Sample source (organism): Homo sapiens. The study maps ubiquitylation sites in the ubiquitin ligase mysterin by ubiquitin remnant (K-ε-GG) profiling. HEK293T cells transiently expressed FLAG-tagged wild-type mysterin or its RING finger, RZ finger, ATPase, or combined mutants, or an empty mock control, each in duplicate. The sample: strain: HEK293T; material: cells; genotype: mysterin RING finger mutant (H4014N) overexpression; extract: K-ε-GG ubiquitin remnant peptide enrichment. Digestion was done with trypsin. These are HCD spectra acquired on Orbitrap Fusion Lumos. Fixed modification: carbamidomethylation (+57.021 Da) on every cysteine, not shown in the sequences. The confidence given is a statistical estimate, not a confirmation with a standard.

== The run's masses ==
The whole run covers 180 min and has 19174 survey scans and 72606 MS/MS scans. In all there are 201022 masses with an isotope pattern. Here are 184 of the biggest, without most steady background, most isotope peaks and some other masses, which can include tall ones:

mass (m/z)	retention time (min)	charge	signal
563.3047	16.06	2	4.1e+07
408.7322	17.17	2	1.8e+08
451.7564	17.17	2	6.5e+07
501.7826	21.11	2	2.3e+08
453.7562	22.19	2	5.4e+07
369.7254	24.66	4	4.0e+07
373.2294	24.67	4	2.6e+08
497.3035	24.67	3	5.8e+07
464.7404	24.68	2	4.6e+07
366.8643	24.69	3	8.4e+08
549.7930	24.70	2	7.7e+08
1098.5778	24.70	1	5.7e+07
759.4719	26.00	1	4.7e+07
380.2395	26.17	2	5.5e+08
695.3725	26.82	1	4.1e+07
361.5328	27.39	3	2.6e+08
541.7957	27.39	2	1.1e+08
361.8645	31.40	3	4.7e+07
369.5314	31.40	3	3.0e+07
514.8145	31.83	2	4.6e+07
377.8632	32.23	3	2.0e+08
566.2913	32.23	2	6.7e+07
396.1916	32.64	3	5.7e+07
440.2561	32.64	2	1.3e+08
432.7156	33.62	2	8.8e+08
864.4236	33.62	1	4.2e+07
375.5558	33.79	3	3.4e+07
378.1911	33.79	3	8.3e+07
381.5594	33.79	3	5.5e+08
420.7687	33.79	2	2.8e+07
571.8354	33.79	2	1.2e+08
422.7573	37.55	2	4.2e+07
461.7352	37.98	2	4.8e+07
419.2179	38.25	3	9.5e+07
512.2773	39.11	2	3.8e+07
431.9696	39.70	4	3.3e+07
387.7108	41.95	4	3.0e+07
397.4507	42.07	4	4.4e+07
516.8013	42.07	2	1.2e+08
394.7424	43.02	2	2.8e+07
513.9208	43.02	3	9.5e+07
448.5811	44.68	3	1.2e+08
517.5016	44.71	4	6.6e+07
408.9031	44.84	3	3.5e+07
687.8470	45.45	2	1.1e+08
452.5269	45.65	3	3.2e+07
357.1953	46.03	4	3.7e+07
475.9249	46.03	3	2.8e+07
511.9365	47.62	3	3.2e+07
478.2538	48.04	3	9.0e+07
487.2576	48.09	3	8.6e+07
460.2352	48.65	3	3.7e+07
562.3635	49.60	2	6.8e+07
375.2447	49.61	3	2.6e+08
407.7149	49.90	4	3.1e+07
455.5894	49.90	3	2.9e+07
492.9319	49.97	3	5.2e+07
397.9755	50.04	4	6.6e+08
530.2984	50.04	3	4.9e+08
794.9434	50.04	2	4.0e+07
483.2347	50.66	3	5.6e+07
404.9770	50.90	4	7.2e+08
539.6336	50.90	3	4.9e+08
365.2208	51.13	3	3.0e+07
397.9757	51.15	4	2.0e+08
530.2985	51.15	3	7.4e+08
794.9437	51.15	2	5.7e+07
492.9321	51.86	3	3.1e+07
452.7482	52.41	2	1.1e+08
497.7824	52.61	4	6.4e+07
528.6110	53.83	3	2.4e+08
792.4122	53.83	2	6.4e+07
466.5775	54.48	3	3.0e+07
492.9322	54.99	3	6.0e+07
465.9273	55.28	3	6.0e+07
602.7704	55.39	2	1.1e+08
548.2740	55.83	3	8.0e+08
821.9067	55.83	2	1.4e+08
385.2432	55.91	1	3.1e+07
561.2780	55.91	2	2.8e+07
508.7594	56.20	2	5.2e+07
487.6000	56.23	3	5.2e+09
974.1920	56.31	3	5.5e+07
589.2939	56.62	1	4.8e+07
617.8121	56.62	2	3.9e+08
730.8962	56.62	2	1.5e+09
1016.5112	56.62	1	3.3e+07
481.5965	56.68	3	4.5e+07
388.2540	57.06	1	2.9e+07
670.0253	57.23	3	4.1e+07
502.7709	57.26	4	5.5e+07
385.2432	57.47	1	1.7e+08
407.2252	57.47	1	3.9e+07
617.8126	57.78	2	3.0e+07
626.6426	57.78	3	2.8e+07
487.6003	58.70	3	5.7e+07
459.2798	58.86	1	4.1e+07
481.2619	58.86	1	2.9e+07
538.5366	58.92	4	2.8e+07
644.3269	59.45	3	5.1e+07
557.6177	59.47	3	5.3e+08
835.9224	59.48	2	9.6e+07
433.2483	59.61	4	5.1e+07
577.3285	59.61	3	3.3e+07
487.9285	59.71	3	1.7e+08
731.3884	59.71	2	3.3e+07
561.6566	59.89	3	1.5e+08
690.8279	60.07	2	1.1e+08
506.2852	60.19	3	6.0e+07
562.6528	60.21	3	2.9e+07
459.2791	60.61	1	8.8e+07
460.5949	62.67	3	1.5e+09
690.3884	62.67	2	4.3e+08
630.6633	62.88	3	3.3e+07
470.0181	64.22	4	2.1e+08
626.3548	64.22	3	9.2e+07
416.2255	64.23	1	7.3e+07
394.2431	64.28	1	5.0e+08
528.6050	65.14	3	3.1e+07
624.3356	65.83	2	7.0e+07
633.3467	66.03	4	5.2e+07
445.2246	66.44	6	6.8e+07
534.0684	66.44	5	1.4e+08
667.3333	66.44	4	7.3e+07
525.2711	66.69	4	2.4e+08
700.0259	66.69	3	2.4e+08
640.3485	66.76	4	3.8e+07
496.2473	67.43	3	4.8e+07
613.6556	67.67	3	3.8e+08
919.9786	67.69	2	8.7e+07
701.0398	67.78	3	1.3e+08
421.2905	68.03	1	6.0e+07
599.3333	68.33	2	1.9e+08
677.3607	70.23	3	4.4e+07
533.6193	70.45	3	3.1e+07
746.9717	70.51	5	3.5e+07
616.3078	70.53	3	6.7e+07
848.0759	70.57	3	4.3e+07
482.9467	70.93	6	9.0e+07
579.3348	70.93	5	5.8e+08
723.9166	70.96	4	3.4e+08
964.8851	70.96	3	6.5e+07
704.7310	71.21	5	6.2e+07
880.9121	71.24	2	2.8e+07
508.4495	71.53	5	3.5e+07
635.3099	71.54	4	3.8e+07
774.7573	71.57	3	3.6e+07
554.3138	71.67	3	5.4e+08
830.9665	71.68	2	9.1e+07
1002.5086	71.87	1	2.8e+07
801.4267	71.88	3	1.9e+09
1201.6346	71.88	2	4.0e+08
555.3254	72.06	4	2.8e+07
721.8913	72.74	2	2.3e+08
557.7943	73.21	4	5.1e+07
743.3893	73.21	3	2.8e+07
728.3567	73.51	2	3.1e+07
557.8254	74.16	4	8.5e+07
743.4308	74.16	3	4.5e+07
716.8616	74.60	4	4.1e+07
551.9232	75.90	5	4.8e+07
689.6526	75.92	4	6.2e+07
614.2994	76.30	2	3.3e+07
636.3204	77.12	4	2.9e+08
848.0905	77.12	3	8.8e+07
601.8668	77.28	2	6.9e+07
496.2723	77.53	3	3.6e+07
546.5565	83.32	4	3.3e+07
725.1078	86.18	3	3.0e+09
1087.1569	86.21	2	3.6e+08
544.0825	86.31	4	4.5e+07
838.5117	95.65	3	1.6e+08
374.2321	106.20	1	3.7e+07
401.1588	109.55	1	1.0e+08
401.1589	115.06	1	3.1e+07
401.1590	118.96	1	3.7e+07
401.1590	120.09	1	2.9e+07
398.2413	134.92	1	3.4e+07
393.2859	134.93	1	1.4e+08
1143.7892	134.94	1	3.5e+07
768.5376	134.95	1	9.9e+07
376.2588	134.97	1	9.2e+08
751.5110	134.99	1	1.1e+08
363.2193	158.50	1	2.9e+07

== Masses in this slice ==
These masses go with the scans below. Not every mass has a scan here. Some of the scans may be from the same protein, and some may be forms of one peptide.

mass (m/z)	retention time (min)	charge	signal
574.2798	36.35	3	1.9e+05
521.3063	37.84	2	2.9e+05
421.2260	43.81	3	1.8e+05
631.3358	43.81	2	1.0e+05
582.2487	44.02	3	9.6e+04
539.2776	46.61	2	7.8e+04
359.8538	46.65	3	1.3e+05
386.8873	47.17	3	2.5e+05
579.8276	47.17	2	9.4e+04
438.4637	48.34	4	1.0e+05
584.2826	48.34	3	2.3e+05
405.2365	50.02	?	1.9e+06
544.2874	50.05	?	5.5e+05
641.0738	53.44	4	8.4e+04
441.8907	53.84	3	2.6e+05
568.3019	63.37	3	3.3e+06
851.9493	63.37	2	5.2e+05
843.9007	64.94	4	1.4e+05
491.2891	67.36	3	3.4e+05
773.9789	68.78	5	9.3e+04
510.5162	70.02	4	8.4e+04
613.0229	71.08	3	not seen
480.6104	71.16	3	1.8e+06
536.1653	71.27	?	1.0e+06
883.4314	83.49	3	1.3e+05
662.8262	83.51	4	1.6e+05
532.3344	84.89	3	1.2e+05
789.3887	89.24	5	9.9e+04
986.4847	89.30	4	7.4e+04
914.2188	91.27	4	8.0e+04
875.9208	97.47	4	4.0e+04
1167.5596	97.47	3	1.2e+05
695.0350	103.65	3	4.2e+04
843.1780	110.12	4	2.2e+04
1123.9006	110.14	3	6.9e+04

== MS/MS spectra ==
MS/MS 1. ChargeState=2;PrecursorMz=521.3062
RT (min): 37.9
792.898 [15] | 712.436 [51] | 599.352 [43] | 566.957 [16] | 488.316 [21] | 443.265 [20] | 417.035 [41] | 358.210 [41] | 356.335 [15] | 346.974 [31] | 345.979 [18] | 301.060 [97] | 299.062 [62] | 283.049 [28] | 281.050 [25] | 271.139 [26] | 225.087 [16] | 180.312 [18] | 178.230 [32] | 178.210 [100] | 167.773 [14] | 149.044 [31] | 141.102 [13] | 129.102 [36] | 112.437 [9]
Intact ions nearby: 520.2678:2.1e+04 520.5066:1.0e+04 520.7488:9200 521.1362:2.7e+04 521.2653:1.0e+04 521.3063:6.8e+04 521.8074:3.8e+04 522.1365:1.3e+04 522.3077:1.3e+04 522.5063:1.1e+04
Proposed peptide: SK(+114.04)LGLAPNK, probable, 90%
From: m7GpppN-mRNA hydrolase (DCP2, Q8IU60)
What each peak is: 129.102: y1-H2O; 358.210: y3; 443.265: b3; 599.352: y6; 712.436: y7

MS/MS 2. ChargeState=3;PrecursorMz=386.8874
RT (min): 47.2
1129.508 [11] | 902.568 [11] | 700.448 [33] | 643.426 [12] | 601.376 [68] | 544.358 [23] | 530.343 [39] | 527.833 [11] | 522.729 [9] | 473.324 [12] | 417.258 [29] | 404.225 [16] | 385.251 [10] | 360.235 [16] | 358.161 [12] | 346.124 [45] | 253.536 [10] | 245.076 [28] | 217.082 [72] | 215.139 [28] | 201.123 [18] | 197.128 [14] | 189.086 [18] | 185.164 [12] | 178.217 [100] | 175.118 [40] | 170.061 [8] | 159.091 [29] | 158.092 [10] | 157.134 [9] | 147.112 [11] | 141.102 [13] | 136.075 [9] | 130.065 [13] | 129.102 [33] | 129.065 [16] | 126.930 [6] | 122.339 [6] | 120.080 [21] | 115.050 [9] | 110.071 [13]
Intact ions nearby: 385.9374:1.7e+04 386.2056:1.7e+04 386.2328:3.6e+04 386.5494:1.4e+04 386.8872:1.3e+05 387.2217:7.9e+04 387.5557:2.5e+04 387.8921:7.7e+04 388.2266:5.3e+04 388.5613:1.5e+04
Proposed peptide: TDEIVALK(+114.04)R, secure, 99%
From: Cyclin-dependent kinase 11B (CDK11B, P21127) (or a close relative)
What each peak is: 158.092: y1-NH3; 175.118: y1; 189.086: a2; 217.082: b2; 346.124: b3; 358.161: int(DEI); 417.258: y2; 530.343: y3; 601.376: y4; 700.448: y5

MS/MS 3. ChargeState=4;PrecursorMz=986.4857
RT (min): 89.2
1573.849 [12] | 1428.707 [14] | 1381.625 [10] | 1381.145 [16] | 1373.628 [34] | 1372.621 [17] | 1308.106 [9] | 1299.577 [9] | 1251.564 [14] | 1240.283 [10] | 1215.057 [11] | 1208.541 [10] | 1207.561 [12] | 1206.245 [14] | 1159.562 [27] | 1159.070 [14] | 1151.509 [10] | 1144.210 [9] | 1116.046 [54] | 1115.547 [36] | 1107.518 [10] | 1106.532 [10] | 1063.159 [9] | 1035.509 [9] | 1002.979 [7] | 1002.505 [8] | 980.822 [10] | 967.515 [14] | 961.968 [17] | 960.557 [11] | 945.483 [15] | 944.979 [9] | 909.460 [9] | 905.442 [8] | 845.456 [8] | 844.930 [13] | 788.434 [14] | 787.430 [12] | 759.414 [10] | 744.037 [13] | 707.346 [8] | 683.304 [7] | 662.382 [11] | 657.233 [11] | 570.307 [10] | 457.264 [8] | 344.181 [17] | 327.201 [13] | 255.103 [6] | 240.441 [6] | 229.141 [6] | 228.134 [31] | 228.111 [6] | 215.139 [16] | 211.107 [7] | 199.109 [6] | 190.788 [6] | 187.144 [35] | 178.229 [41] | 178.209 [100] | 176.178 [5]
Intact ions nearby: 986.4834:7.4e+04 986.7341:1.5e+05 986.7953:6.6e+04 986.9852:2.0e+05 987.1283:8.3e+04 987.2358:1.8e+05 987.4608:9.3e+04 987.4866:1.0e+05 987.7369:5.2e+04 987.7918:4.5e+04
Proposed peptide: LNVWDLSK(+114.04)IGEEQSPEDAEDGPPELLFIHGGHTAK, probable, 90%
From: Histone-binding protein RBBP4 (RBBP4, Q09028)
What each peak is: 211.107: b2-NH3; 228.134: b2; 327.201: b3; 570.307: y6; 657.233: int(PEDAED); 707.346: y7; 744.037: y21+++; 787.430: y15++; 844.930: y16++; 909.460: y17++; 944.979: y18++; 945.483: y18++ M+1; 961.968: b16-NH3++; 967.515: y9; 1002.505: y19++; 1106.532: y21-H2O++; 1115.547: y21++; 1116.046: y21++ M+1; 1144.210: b30+++; 1159.070: y22++; 1159.562: y22++ M+1; 1206.245: y32+++; 1573.849: y15

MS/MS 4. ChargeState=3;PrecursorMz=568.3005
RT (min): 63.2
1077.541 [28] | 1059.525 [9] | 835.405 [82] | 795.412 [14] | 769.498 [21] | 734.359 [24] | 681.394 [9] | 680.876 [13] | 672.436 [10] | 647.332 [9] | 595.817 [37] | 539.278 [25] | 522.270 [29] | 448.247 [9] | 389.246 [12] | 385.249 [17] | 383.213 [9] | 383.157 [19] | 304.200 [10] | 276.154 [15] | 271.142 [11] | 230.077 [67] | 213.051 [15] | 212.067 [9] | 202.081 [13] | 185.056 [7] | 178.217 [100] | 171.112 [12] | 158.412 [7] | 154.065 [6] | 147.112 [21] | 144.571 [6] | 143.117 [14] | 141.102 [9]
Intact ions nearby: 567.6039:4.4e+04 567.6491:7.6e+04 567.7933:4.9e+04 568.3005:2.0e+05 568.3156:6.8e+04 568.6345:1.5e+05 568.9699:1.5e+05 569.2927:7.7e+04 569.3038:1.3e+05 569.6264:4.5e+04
Proposed peptide: DNLGIIK(+114.04)TSEEIEK, secure, 99%
From: Glycerol kinase (GK, P32189) (or a close relative)
What each peak is: 143.117: int(LG-CO); 147.112: y1; 171.112: int(LG); 202.081: a2; 212.067: b2-H2O; 213.051: b2-NH3; 230.077: b2; 276.154: y2; 383.157: b4-NH3; 389.246: y3; 539.278: y8++; 595.817: y9++; 647.332: y5; 680.876: y11++; 734.359: y6; 835.405: y7; 1059.525: y8-H2O; 1077.541: y8

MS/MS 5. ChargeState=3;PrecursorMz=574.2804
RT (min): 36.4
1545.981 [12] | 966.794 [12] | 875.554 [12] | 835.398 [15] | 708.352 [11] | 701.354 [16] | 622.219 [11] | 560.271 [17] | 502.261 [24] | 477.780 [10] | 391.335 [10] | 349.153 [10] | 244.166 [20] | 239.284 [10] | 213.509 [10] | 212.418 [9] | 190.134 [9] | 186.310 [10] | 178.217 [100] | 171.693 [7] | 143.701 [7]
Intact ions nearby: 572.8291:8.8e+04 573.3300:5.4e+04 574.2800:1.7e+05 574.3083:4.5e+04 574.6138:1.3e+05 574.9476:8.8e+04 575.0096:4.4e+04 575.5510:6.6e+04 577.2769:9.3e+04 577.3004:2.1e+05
Proposed peptide: K(+114.04)TESFQNAQAGSNPK, probable, 90%
From: A-kinase anchor protein 1, mitochondrial (AKAP1, Q92667)
What each peak is: 244.166: y2; 502.261: y5; 560.271: b4; 701.354: y7; 835.398: b6

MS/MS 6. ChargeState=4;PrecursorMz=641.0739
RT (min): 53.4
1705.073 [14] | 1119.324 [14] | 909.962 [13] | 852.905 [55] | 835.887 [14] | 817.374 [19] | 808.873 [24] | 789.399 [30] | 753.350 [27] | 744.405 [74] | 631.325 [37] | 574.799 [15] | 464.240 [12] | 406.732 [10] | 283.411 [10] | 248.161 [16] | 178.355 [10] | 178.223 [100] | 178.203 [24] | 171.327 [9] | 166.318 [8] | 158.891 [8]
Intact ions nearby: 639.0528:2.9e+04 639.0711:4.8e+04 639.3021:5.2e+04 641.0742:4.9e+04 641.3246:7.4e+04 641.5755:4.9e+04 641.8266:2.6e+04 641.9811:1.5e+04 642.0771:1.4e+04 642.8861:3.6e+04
Proposed peptide: K(+114.04)PYQLIAQDNETEKPIDSETK, probable, 90%
From: Excitatory amino acid transporter 1 (SLC1A3, P43003)
What each peak is: 248.161: y2; 464.240: y4; 631.325: b4; 744.405: b5; 753.350: y13++; 789.399: y7; 808.873: y14-NH3++; 817.374: y14++; 852.905: y15++

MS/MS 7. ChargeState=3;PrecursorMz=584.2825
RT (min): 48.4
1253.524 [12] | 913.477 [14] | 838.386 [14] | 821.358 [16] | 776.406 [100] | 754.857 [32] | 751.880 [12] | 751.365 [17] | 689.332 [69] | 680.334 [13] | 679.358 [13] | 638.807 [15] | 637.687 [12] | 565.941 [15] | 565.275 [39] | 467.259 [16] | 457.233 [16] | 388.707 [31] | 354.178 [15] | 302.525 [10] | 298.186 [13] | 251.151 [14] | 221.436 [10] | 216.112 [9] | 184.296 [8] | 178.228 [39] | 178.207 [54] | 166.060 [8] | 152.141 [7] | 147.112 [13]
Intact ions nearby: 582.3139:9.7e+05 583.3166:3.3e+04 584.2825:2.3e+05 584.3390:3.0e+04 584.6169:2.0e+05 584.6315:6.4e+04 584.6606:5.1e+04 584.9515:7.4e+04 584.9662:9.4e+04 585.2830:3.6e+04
Proposed peptide: K(+114.04)MTFSEHPYNNLR, secure, 99%
From: Cyclin-dependent kinase 11B (CDK11B, P21127) (or a close relative)
What each peak is: 388.707: y6++; 457.233: y7++; 565.275: y9++; 638.807: y10++; 679.358: y5; 680.334: y11-H2O++; 689.332: y11++; 754.857: y12++; 776.406: y6; 821.358: b6-NH3; 838.386: b6; 913.477: y7

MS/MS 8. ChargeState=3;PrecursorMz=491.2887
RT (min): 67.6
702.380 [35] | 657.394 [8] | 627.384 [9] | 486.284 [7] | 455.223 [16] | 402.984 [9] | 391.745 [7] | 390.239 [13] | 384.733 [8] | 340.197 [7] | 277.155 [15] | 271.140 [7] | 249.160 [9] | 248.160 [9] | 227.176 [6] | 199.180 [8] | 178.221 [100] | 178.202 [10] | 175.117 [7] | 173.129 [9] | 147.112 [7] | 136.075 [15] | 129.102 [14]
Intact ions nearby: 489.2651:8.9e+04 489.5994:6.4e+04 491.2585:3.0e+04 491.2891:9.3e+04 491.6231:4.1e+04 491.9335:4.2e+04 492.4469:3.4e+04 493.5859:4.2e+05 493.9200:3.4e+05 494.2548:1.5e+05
Proposed peptide: LYIIPGIPK(+114.04)DTK, secure, 99%
From: m7GpppN-mRNA hydrolase (DCP2, Q8IU60)
What each peak is: 129.102: y1-H2O; 136.075: Imm-Y; 147.112: y1; 248.160: y2; 249.160: a2; 277.155: b2; 390.239: b3; 455.223: int(PK(+114.04)D); 657.394: b6; 702.380: y5

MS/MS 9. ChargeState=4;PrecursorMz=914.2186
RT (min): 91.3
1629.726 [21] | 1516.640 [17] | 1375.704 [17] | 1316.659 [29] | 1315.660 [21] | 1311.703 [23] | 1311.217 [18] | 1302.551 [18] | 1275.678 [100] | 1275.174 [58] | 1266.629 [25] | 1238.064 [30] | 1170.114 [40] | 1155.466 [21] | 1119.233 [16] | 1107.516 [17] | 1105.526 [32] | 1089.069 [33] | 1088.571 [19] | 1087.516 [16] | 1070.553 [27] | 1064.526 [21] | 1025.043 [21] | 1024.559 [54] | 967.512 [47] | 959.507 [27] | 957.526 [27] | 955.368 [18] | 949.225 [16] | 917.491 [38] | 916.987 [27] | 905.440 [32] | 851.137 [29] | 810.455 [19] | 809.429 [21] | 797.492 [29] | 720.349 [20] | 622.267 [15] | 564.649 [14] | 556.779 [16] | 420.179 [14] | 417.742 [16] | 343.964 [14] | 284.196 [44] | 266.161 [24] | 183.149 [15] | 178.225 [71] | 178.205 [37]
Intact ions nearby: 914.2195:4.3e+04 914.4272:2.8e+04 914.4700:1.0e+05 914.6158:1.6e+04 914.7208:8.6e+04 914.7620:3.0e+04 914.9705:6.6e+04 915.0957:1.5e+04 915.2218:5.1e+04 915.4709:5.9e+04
Proposed peptide: GIIYGTDGQEAPIYELTSQFTGLK(+114.04)CPSLAGKPK, probable, 85%; or other, outside chance, 15%
From: Caspase-8 (CASP8, Q14790)
What each peak is: 284.196: b3; 720.349: b7; 797.492: y8; 809.429: y14++; 905.440: b9; 916.987: y16++; 917.491: y16++ M+1; 957.526: y9; 967.512: y17++; 1087.516: b11-H2O; 1088.571: y19++; 1089.069: y19++ M+1; 1105.526: b11; 1170.114: y20++; 1275.174: y22++; 1275.678: y22++ M+1; 1315.660: b13; 1316.659: b13 M+1

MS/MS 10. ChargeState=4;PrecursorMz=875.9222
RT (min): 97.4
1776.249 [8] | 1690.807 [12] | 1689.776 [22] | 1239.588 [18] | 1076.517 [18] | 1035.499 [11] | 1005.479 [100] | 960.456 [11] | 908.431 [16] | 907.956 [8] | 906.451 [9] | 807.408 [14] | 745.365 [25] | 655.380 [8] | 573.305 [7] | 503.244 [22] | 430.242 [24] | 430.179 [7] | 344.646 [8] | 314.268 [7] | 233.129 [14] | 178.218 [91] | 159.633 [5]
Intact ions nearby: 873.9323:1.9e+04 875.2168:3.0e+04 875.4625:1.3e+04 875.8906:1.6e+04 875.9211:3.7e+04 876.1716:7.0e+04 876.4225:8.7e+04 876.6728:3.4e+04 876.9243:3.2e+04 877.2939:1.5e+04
Proposed peptide: LAK(+114.04)EVGTSYGCYFVPAFSGLYAPYWEPSAR, probable, 90%
From: Glycerol kinase (GK, P32189) (or a close relative)
What each peak is: 430.242: y4; 503.244: y8++; 573.305: int(PAFSGL); 655.380: b5; 745.365: y6; 906.451: y16++; 908.431: y7; 1005.479: y8; 1076.517: y9; 1239.588: y10

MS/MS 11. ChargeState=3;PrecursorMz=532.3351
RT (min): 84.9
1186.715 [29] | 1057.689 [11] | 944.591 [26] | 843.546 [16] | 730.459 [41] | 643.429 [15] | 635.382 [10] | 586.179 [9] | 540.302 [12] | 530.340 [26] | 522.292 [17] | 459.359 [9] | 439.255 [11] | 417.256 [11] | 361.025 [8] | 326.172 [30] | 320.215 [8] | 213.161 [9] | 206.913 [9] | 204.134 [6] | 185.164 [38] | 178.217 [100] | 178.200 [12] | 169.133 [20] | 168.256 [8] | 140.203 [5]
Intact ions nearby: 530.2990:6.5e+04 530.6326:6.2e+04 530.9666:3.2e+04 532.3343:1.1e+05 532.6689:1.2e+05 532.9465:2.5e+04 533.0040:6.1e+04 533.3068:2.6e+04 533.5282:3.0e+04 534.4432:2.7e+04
Proposed peptide: IVPVEITISLLK(+114.04)R, secure, 99%
From: UMP-CMP kinase (CMPK1, P30085)
What each peak is: 185.164: a2; 213.161: b2; 326.172: int(PVE); 417.256: y2; 439.255: int(PVEI); 530.340: y3; 540.302: int(PVEIT); 643.429: y4; 730.459: y5; 843.546: y6; 944.591: y7; 1057.689: y8; 1186.715: y9

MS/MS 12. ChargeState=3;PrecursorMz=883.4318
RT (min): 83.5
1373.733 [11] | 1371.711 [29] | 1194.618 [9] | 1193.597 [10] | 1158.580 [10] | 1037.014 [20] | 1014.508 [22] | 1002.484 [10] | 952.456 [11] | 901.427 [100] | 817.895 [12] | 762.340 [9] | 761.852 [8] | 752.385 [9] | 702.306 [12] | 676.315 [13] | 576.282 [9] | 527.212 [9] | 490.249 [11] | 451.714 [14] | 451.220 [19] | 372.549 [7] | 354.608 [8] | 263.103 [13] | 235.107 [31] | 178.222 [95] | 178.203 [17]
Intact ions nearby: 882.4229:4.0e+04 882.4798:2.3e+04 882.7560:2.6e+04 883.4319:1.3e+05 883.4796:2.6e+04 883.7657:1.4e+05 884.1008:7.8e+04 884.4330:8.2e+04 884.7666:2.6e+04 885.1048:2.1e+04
Proposed peptide: DFAK(+114.04)AVFSHCPFLLPQGEDVEK, probable, 90%
From: m7GpppN-mRNA hydrolase (DCP2, Q8IU60)
What each peak is: 235.107: a2; 263.103: b2; 451.220: y8++; 490.249: y4; 527.212: int(PQGED); 576.282: b4; 676.315: y6; 817.895: b13++; 901.427: y8; 1014.508: y9; 1037.014: y18++; 1193.597: y20++; 1371.711: y12

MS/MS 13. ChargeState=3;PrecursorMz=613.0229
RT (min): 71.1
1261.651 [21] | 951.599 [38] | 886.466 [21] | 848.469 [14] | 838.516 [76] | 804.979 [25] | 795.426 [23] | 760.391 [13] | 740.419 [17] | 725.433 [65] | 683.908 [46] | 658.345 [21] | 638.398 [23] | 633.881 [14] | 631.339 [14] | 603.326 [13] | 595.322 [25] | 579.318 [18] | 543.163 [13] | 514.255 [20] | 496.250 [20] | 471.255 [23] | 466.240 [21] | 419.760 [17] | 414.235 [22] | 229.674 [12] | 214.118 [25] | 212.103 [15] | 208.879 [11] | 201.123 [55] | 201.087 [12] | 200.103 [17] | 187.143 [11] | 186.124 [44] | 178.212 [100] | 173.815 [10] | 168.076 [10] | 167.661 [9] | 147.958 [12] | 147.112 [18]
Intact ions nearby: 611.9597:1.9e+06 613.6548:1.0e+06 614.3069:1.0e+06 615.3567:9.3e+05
Proposed peptide: DLK(+114.04)TSNLLLSHAGILK, secure, 99%
From: Cyclin-dependent kinase 11B (CDK11B, P21127) (or a close relative)
What each peak is: 147.112: y1; 187.143: y3++; 201.123: a2; 419.760: y8++; 471.255: b3; 638.398: y6; 683.908: y13++; 725.433: y7; 804.979: y14++; 838.516: y8; 886.466: b7; 951.599: y9

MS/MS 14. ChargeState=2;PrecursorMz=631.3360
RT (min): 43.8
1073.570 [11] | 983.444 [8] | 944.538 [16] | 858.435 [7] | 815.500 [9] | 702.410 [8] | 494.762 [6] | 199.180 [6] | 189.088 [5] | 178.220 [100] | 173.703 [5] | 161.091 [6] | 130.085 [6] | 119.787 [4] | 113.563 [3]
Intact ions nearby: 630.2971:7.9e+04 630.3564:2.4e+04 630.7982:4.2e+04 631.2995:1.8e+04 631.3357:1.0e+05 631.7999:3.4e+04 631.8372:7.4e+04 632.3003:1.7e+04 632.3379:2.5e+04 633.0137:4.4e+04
Proposed peptide: TSEEIEK(+114.04)LAK, probable, 85%; or other, outside chance, 15%
From: Glycerol kinase (GK, P32189) (or a close relative)
What each peak is: 130.085: y1-NH3; 161.091: a2; 189.088: b2; 702.410: y5; 815.500: y6; 944.538: y7; 1073.570: y8

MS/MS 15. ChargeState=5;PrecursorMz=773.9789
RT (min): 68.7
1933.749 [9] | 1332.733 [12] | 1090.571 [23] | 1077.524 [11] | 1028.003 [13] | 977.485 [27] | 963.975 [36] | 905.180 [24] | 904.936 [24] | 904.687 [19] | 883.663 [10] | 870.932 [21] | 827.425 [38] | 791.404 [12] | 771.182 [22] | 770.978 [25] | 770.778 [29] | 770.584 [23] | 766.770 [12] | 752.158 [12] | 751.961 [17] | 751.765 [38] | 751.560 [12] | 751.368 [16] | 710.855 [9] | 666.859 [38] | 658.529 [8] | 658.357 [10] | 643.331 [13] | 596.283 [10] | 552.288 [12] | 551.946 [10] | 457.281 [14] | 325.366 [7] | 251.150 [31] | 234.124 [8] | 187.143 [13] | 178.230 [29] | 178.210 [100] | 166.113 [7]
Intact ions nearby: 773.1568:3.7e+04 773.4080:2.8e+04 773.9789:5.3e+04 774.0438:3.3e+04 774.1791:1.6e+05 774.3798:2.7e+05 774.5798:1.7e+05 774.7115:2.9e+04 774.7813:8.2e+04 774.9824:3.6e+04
Proposed peptide: LHSFESHK(+114.04)DEIFQVQWSPHNETILASSGTDRR, uncertain, 60%; or other, uncertain, 40%
From: Histone-binding protein RBBP4 (RBBP4, Q09028), if the peptide is right
What each peak is: 166.113: y2++; 234.124: b4-H2O++; 251.150: b2; 551.946: y15+++; 596.283: b5-H2O; 770.584: precursor-NH3^5; 770.778: precursor-NH3^5 M+1; 770.978: precursor-NH3^5 M+2; 771.182: precursor-NH3^5 M+3; 827.425: y15++; 870.932: y16++; 963.975: y17++; 1028.003: y18++; 1077.524: y19++

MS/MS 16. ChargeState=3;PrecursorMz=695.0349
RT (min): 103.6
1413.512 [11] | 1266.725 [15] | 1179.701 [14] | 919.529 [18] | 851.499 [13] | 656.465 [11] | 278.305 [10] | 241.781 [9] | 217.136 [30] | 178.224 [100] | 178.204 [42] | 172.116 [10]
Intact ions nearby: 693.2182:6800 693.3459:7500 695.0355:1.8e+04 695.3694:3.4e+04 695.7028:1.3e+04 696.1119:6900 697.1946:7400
Proposed peptide: MLEESNLSFLK(+114.04)ELLFR, uncertain, 60%; or other, uncertain, 40%
From: Caspase-8 (CASP8, Q14790), if the peptide is right
What each peak is: 217.136: a2; 919.529: y6; 1179.701: y8; 1266.725: y9

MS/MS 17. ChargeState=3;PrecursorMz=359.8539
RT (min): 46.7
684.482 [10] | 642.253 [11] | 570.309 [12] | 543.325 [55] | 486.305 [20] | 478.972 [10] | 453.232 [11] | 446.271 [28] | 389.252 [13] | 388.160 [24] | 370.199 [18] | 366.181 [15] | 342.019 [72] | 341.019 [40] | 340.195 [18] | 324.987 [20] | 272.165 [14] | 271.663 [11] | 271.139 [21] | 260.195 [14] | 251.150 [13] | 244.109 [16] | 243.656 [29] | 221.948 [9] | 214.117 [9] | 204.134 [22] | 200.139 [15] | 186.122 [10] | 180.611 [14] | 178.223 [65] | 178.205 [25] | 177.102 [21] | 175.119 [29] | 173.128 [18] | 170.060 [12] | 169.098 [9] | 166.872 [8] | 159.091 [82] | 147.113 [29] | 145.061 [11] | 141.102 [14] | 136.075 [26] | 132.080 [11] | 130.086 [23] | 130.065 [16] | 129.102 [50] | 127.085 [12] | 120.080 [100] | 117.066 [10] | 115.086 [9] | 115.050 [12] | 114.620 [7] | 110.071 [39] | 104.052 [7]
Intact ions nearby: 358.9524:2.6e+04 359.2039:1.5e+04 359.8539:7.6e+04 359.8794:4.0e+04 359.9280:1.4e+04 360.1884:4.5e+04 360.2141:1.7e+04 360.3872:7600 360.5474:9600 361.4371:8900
Proposed peptide: SGWGFPK(+114.04)GK, secure, 99%
From: m7GpppN-mRNA hydrolase (DCP2, Q8IU60)
What each peak is: 117.066: a2; 120.080: Imm-F; 129.102: y1-H2O; 130.086: y1-NH3; 145.061: b2; 147.113: y1; 159.091: Imm-W; 186.122: y2-H2O; 204.134: y2; 272.165: y4++; 388.160: b4; 446.271: y3; 543.325: y4

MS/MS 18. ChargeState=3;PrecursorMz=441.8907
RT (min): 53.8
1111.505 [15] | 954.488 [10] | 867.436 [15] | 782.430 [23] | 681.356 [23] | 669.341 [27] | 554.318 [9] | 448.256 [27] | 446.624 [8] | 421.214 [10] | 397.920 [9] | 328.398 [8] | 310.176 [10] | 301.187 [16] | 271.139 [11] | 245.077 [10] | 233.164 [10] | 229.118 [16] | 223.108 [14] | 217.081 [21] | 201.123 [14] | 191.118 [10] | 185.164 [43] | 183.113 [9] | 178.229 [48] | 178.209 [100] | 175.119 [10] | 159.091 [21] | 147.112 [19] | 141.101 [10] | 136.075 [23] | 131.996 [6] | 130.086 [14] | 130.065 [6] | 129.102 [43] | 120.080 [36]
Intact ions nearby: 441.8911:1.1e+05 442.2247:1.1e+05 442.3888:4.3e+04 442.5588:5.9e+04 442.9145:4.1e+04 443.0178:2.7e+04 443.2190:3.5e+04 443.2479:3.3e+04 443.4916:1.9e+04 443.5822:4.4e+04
Proposed peptide: VLDEWK(+114.04)EYK, secure, 99%
From: m7GpppN-mRNA hydrolase (DCP2, Q8IU60)
What each peak is: 129.102: y1-H2O; 130.086: y1-NH3; 136.075: Imm-Y; 147.112: y1; 159.091: Imm-W; 185.164: a2; 310.176: y2; 681.356: y4; 867.436: y5; 1111.505: y7

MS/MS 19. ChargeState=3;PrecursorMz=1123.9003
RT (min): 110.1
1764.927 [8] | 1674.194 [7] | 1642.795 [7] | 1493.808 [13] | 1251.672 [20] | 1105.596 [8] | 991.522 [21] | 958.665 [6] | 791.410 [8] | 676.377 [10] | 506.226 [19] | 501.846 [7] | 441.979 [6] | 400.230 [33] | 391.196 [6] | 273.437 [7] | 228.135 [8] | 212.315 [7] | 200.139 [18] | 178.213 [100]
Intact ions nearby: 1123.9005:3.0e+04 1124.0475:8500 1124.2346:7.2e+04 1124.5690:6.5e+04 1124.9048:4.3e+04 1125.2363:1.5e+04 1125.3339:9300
Proposed peptide: NLYDIGEQLDSEDLASLK(+114.04)FLSLDYIPQR, probable, 90%
From: Caspase-8 (CASP8, Q14790)
What each peak is: 200.139: a2; 228.135: b2; 391.196: b3; 400.230: y3; 506.226: b4; 676.377: y5; 791.410: y6; 991.522: y8; 1251.672: y10; 1493.808: y11

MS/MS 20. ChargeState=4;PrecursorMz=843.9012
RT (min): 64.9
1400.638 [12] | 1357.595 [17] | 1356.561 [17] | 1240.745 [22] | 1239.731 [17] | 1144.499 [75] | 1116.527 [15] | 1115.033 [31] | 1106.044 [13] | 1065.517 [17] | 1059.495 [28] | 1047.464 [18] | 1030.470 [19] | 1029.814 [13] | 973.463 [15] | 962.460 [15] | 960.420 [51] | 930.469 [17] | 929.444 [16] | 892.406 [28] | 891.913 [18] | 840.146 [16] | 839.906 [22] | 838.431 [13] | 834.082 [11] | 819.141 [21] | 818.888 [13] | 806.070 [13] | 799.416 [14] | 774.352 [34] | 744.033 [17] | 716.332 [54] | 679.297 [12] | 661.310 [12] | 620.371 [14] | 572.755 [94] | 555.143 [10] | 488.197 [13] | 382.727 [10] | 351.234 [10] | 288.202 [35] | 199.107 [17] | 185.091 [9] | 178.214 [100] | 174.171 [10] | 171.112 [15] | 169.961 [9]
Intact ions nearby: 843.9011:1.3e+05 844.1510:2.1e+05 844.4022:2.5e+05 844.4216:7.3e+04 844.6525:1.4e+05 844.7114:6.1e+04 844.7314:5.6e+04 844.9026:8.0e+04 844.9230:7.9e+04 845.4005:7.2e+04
Proposed peptide: TPSSDVLVFDYTKHPSK(+114.04)PDPSGECNPDLR, favoured, 70%; or TPSSDVLVFDYTK(+114.04)HPSKPDPSGECNPDLR, outside chance, 20%
Localization is not certain.
From: Histone-binding protein RBBP4 (RBBP4, Q09028)
What each peak is (first sequence): 171.112: a2; 185.091: int(PS); 199.107: b2; 288.202: y2; 488.197: b5; 572.755: y10++; 774.352: y6; 799.416: b8; 891.913: y15++; 929.444: y23+++; 960.420: y8; 962.460: y24+++; 1029.814: y26+++; 1047.464: y9; 1106.044: b19-H2O++; 1115.033: b19++; 1144.499: y10; 1356.561: y12

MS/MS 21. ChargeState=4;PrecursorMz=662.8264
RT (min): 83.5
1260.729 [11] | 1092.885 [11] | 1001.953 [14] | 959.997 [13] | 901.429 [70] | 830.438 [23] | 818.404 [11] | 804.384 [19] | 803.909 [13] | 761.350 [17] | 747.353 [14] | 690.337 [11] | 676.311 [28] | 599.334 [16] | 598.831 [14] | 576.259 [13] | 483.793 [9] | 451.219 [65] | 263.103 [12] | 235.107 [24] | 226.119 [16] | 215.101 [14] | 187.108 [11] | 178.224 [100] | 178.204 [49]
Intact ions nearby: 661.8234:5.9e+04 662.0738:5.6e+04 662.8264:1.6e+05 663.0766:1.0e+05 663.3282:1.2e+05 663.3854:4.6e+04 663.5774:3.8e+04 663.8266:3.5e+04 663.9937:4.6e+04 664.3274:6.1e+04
Same neutral mass as scan 12, in a different charge state and at about the same time. The peaks in common include that scan's b2, y6, y8 and y8++.
Proposed peptide: DFAK(+114.04)AVFSHCPFLLPQGEDVEK, uncertain, 60%; or other, uncertain, 40%
From: m7GpppN-mRNA hydrolase (DCP2, Q8IU60), if the peptide is right
What each peak is: 235.107: a2; 263.103: b2; 451.219: y8++; 676.311: y6; 761.350: b12++; 804.384: y7; 901.429: y8

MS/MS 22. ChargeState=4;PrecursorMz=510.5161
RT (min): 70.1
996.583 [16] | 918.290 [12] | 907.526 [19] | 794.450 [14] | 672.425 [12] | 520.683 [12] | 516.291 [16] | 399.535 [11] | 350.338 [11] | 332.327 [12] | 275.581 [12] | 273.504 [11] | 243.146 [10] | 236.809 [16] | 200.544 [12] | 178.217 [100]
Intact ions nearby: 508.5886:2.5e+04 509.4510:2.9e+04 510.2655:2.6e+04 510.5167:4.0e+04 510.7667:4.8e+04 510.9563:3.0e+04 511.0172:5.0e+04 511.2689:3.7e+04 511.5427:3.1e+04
Proposed peptide: KNPDSQYGELIEK(+114.04)YIK, uncertain, 60%; or other, uncertain, 40%
From: UMP-CMP kinase (CMPK1, P30085), if the peptide is right
What each peak is: 243.146: b2; 794.450: y5; 907.526: y6

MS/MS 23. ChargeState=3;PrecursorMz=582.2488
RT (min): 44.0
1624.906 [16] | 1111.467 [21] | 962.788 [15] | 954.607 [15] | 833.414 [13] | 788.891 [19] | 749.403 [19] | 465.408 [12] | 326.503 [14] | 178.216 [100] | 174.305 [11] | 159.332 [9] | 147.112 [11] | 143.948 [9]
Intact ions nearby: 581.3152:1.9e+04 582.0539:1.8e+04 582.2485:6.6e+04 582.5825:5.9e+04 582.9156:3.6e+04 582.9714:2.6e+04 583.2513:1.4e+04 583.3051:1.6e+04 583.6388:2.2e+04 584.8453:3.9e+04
Proposed peptide: NSMDSVDSCCSLK(+114.04)K, uncertain, 60%; or other, uncertain, 40%
From: A-kinase anchor protein 1, mitochondrial (AKAP1, Q92667), if the peptide is right
What each peak is: 147.112: y1; 749.403: y5; 1111.467: y8

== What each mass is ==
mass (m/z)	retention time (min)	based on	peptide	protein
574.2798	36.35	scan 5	K(+114.04)TESFQNAQAGSNPK	AKAP1
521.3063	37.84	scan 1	SK(+114.04)LGLAPNK	DCP2
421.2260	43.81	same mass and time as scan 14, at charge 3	TSEEIEK(+114.04)LAK	GK (or a close relative)
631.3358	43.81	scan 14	TSEEIEK(+114.04)LAK	GK (or a close relative)
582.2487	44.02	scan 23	NSMDSVDSCCSLK(+114.04)K (uncertain)	AKAP1, if the peptide is right
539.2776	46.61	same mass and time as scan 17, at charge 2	SGWGFPK(+114.04)GK	DCP2
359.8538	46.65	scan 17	SGWGFPK(+114.04)GK	DCP2
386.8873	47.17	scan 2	TDEIVALK(+114.04)R	CDK11B (or a close relative)
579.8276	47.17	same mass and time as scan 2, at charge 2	TDEIVALK(+114.04)R	CDK11B (or a close relative)
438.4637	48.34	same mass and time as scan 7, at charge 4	K(+114.04)MTFSEHPYNNLR	CDK11B (or a close relative)
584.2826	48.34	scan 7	K(+114.04)MTFSEHPYNNLR	CDK11B (or a close relative)
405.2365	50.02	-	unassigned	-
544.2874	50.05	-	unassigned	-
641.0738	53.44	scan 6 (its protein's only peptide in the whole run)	K(+114.04)PYQLIAQDNETEKPIDSETK	SLC1A3 (rests on one peptide)
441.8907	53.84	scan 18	VLDEWK(+114.04)EYK	DCP2
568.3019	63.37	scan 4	DNLGIIK(+114.04)TSEEIEK	GK (or a close relative)
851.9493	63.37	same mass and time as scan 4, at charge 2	DNLGIIK(+114.04)TSEEIEK	GK (or a close relative)
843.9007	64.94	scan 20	TPSSDVLVFDYTKHPSK(+114.04)PDPSGECNPDLR (site uncertain)	RBBP4
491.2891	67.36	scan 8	LYIIPGIPK(+114.04)DTK	DCP2
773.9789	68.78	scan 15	LHSFESHK(+114.04)DEIFQVQWSPHNETILASSGTDRR (uncertain)	RBBP4, if the peptide is right
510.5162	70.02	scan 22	KNPDSQYGELIEK(+114.04)YIK (uncertain)	CMPK1, if the peptide is right
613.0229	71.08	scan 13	DLK(+114.04)TSNLLLSHAGILK	CDK11B (or a close relative)
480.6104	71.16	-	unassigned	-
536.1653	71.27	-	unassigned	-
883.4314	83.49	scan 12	DFAK(+114.04)AVFSHCPFLLPQGEDVEK	DCP2
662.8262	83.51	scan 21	DFAK(+114.04)AVFSHCPFLLPQGEDVEK (uncertain)	DCP2, if the peptide is right
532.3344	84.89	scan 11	IVPVEITISLLK(+114.04)R	CMPK1
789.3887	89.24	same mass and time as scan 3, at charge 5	LNVWDLSK(+114.04)IGEEQSPEDAEDGPPELLFIHGGHTAK	RBBP4
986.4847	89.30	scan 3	LNVWDLSK(+114.04)IGEEQSPEDAEDGPPELLFIHGGHTAK	RBBP4
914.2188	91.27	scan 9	GIIYGTDGQEAPIYELTSQFTGLK(+114.04)CPSLAGKPK	CASP8
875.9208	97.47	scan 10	LAK(+114.04)EVGTSYGCYFVPAFSGLYAPYWEPSAR	GK (or a close relative)
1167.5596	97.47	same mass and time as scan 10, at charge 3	LAK(+114.04)EVGTSYGCYFVPAFSGLYAPYWEPSAR	GK (or a close relative)
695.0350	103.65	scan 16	MLEESNLSFLK(+114.04)ELLFR (uncertain)	CASP8, if the peptide is right
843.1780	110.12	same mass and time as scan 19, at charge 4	NLYDIGEQLDSEDLASLK(+114.04)FLSLDYIPQR	CASP8
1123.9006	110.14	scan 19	NLYDIGEQLDSEDLASLK(+114.04)FLSLDYIPQR	CASP8

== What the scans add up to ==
- Scans 1, 8, 12, 17 and 18: 5 peptides of m7GpppN-mRNA hydrolase (DCP2, Q8IU60). These scans cover residues 64-94, 122-130, 174-185 and 216-224 of its 420 residues. Scan 21 may belong here too.
- Scans 2, 7 and 13: 3 peptides of Cyclin-dependent kinase 11B (CDK11B, P21127). These scans cover residues 460-468, 562-577 and 673-685 of its 795 residues. Each could also come from a close relative.
- Scans 3 and 20: 2 peptides of Histone-binding protein RBBP4 (RBBP4, Q09028). These scans cover residues 144-172 and 342-376 of its 425 residues. Scan 15 may belong here too.
- Scans 4, 10 and 14: 3 peptides of Glycerol kinase (GK, P32189). These scans cover residues 340-383 of its 559 residues. Each could also come from a close relative.
- Scans 9 and 19: 2 peptides of Caspase-8 (CASP8, Q14790). These scans cover residues 6-33 and 321-353 of its 479 residues. Scan 16 may belong here too.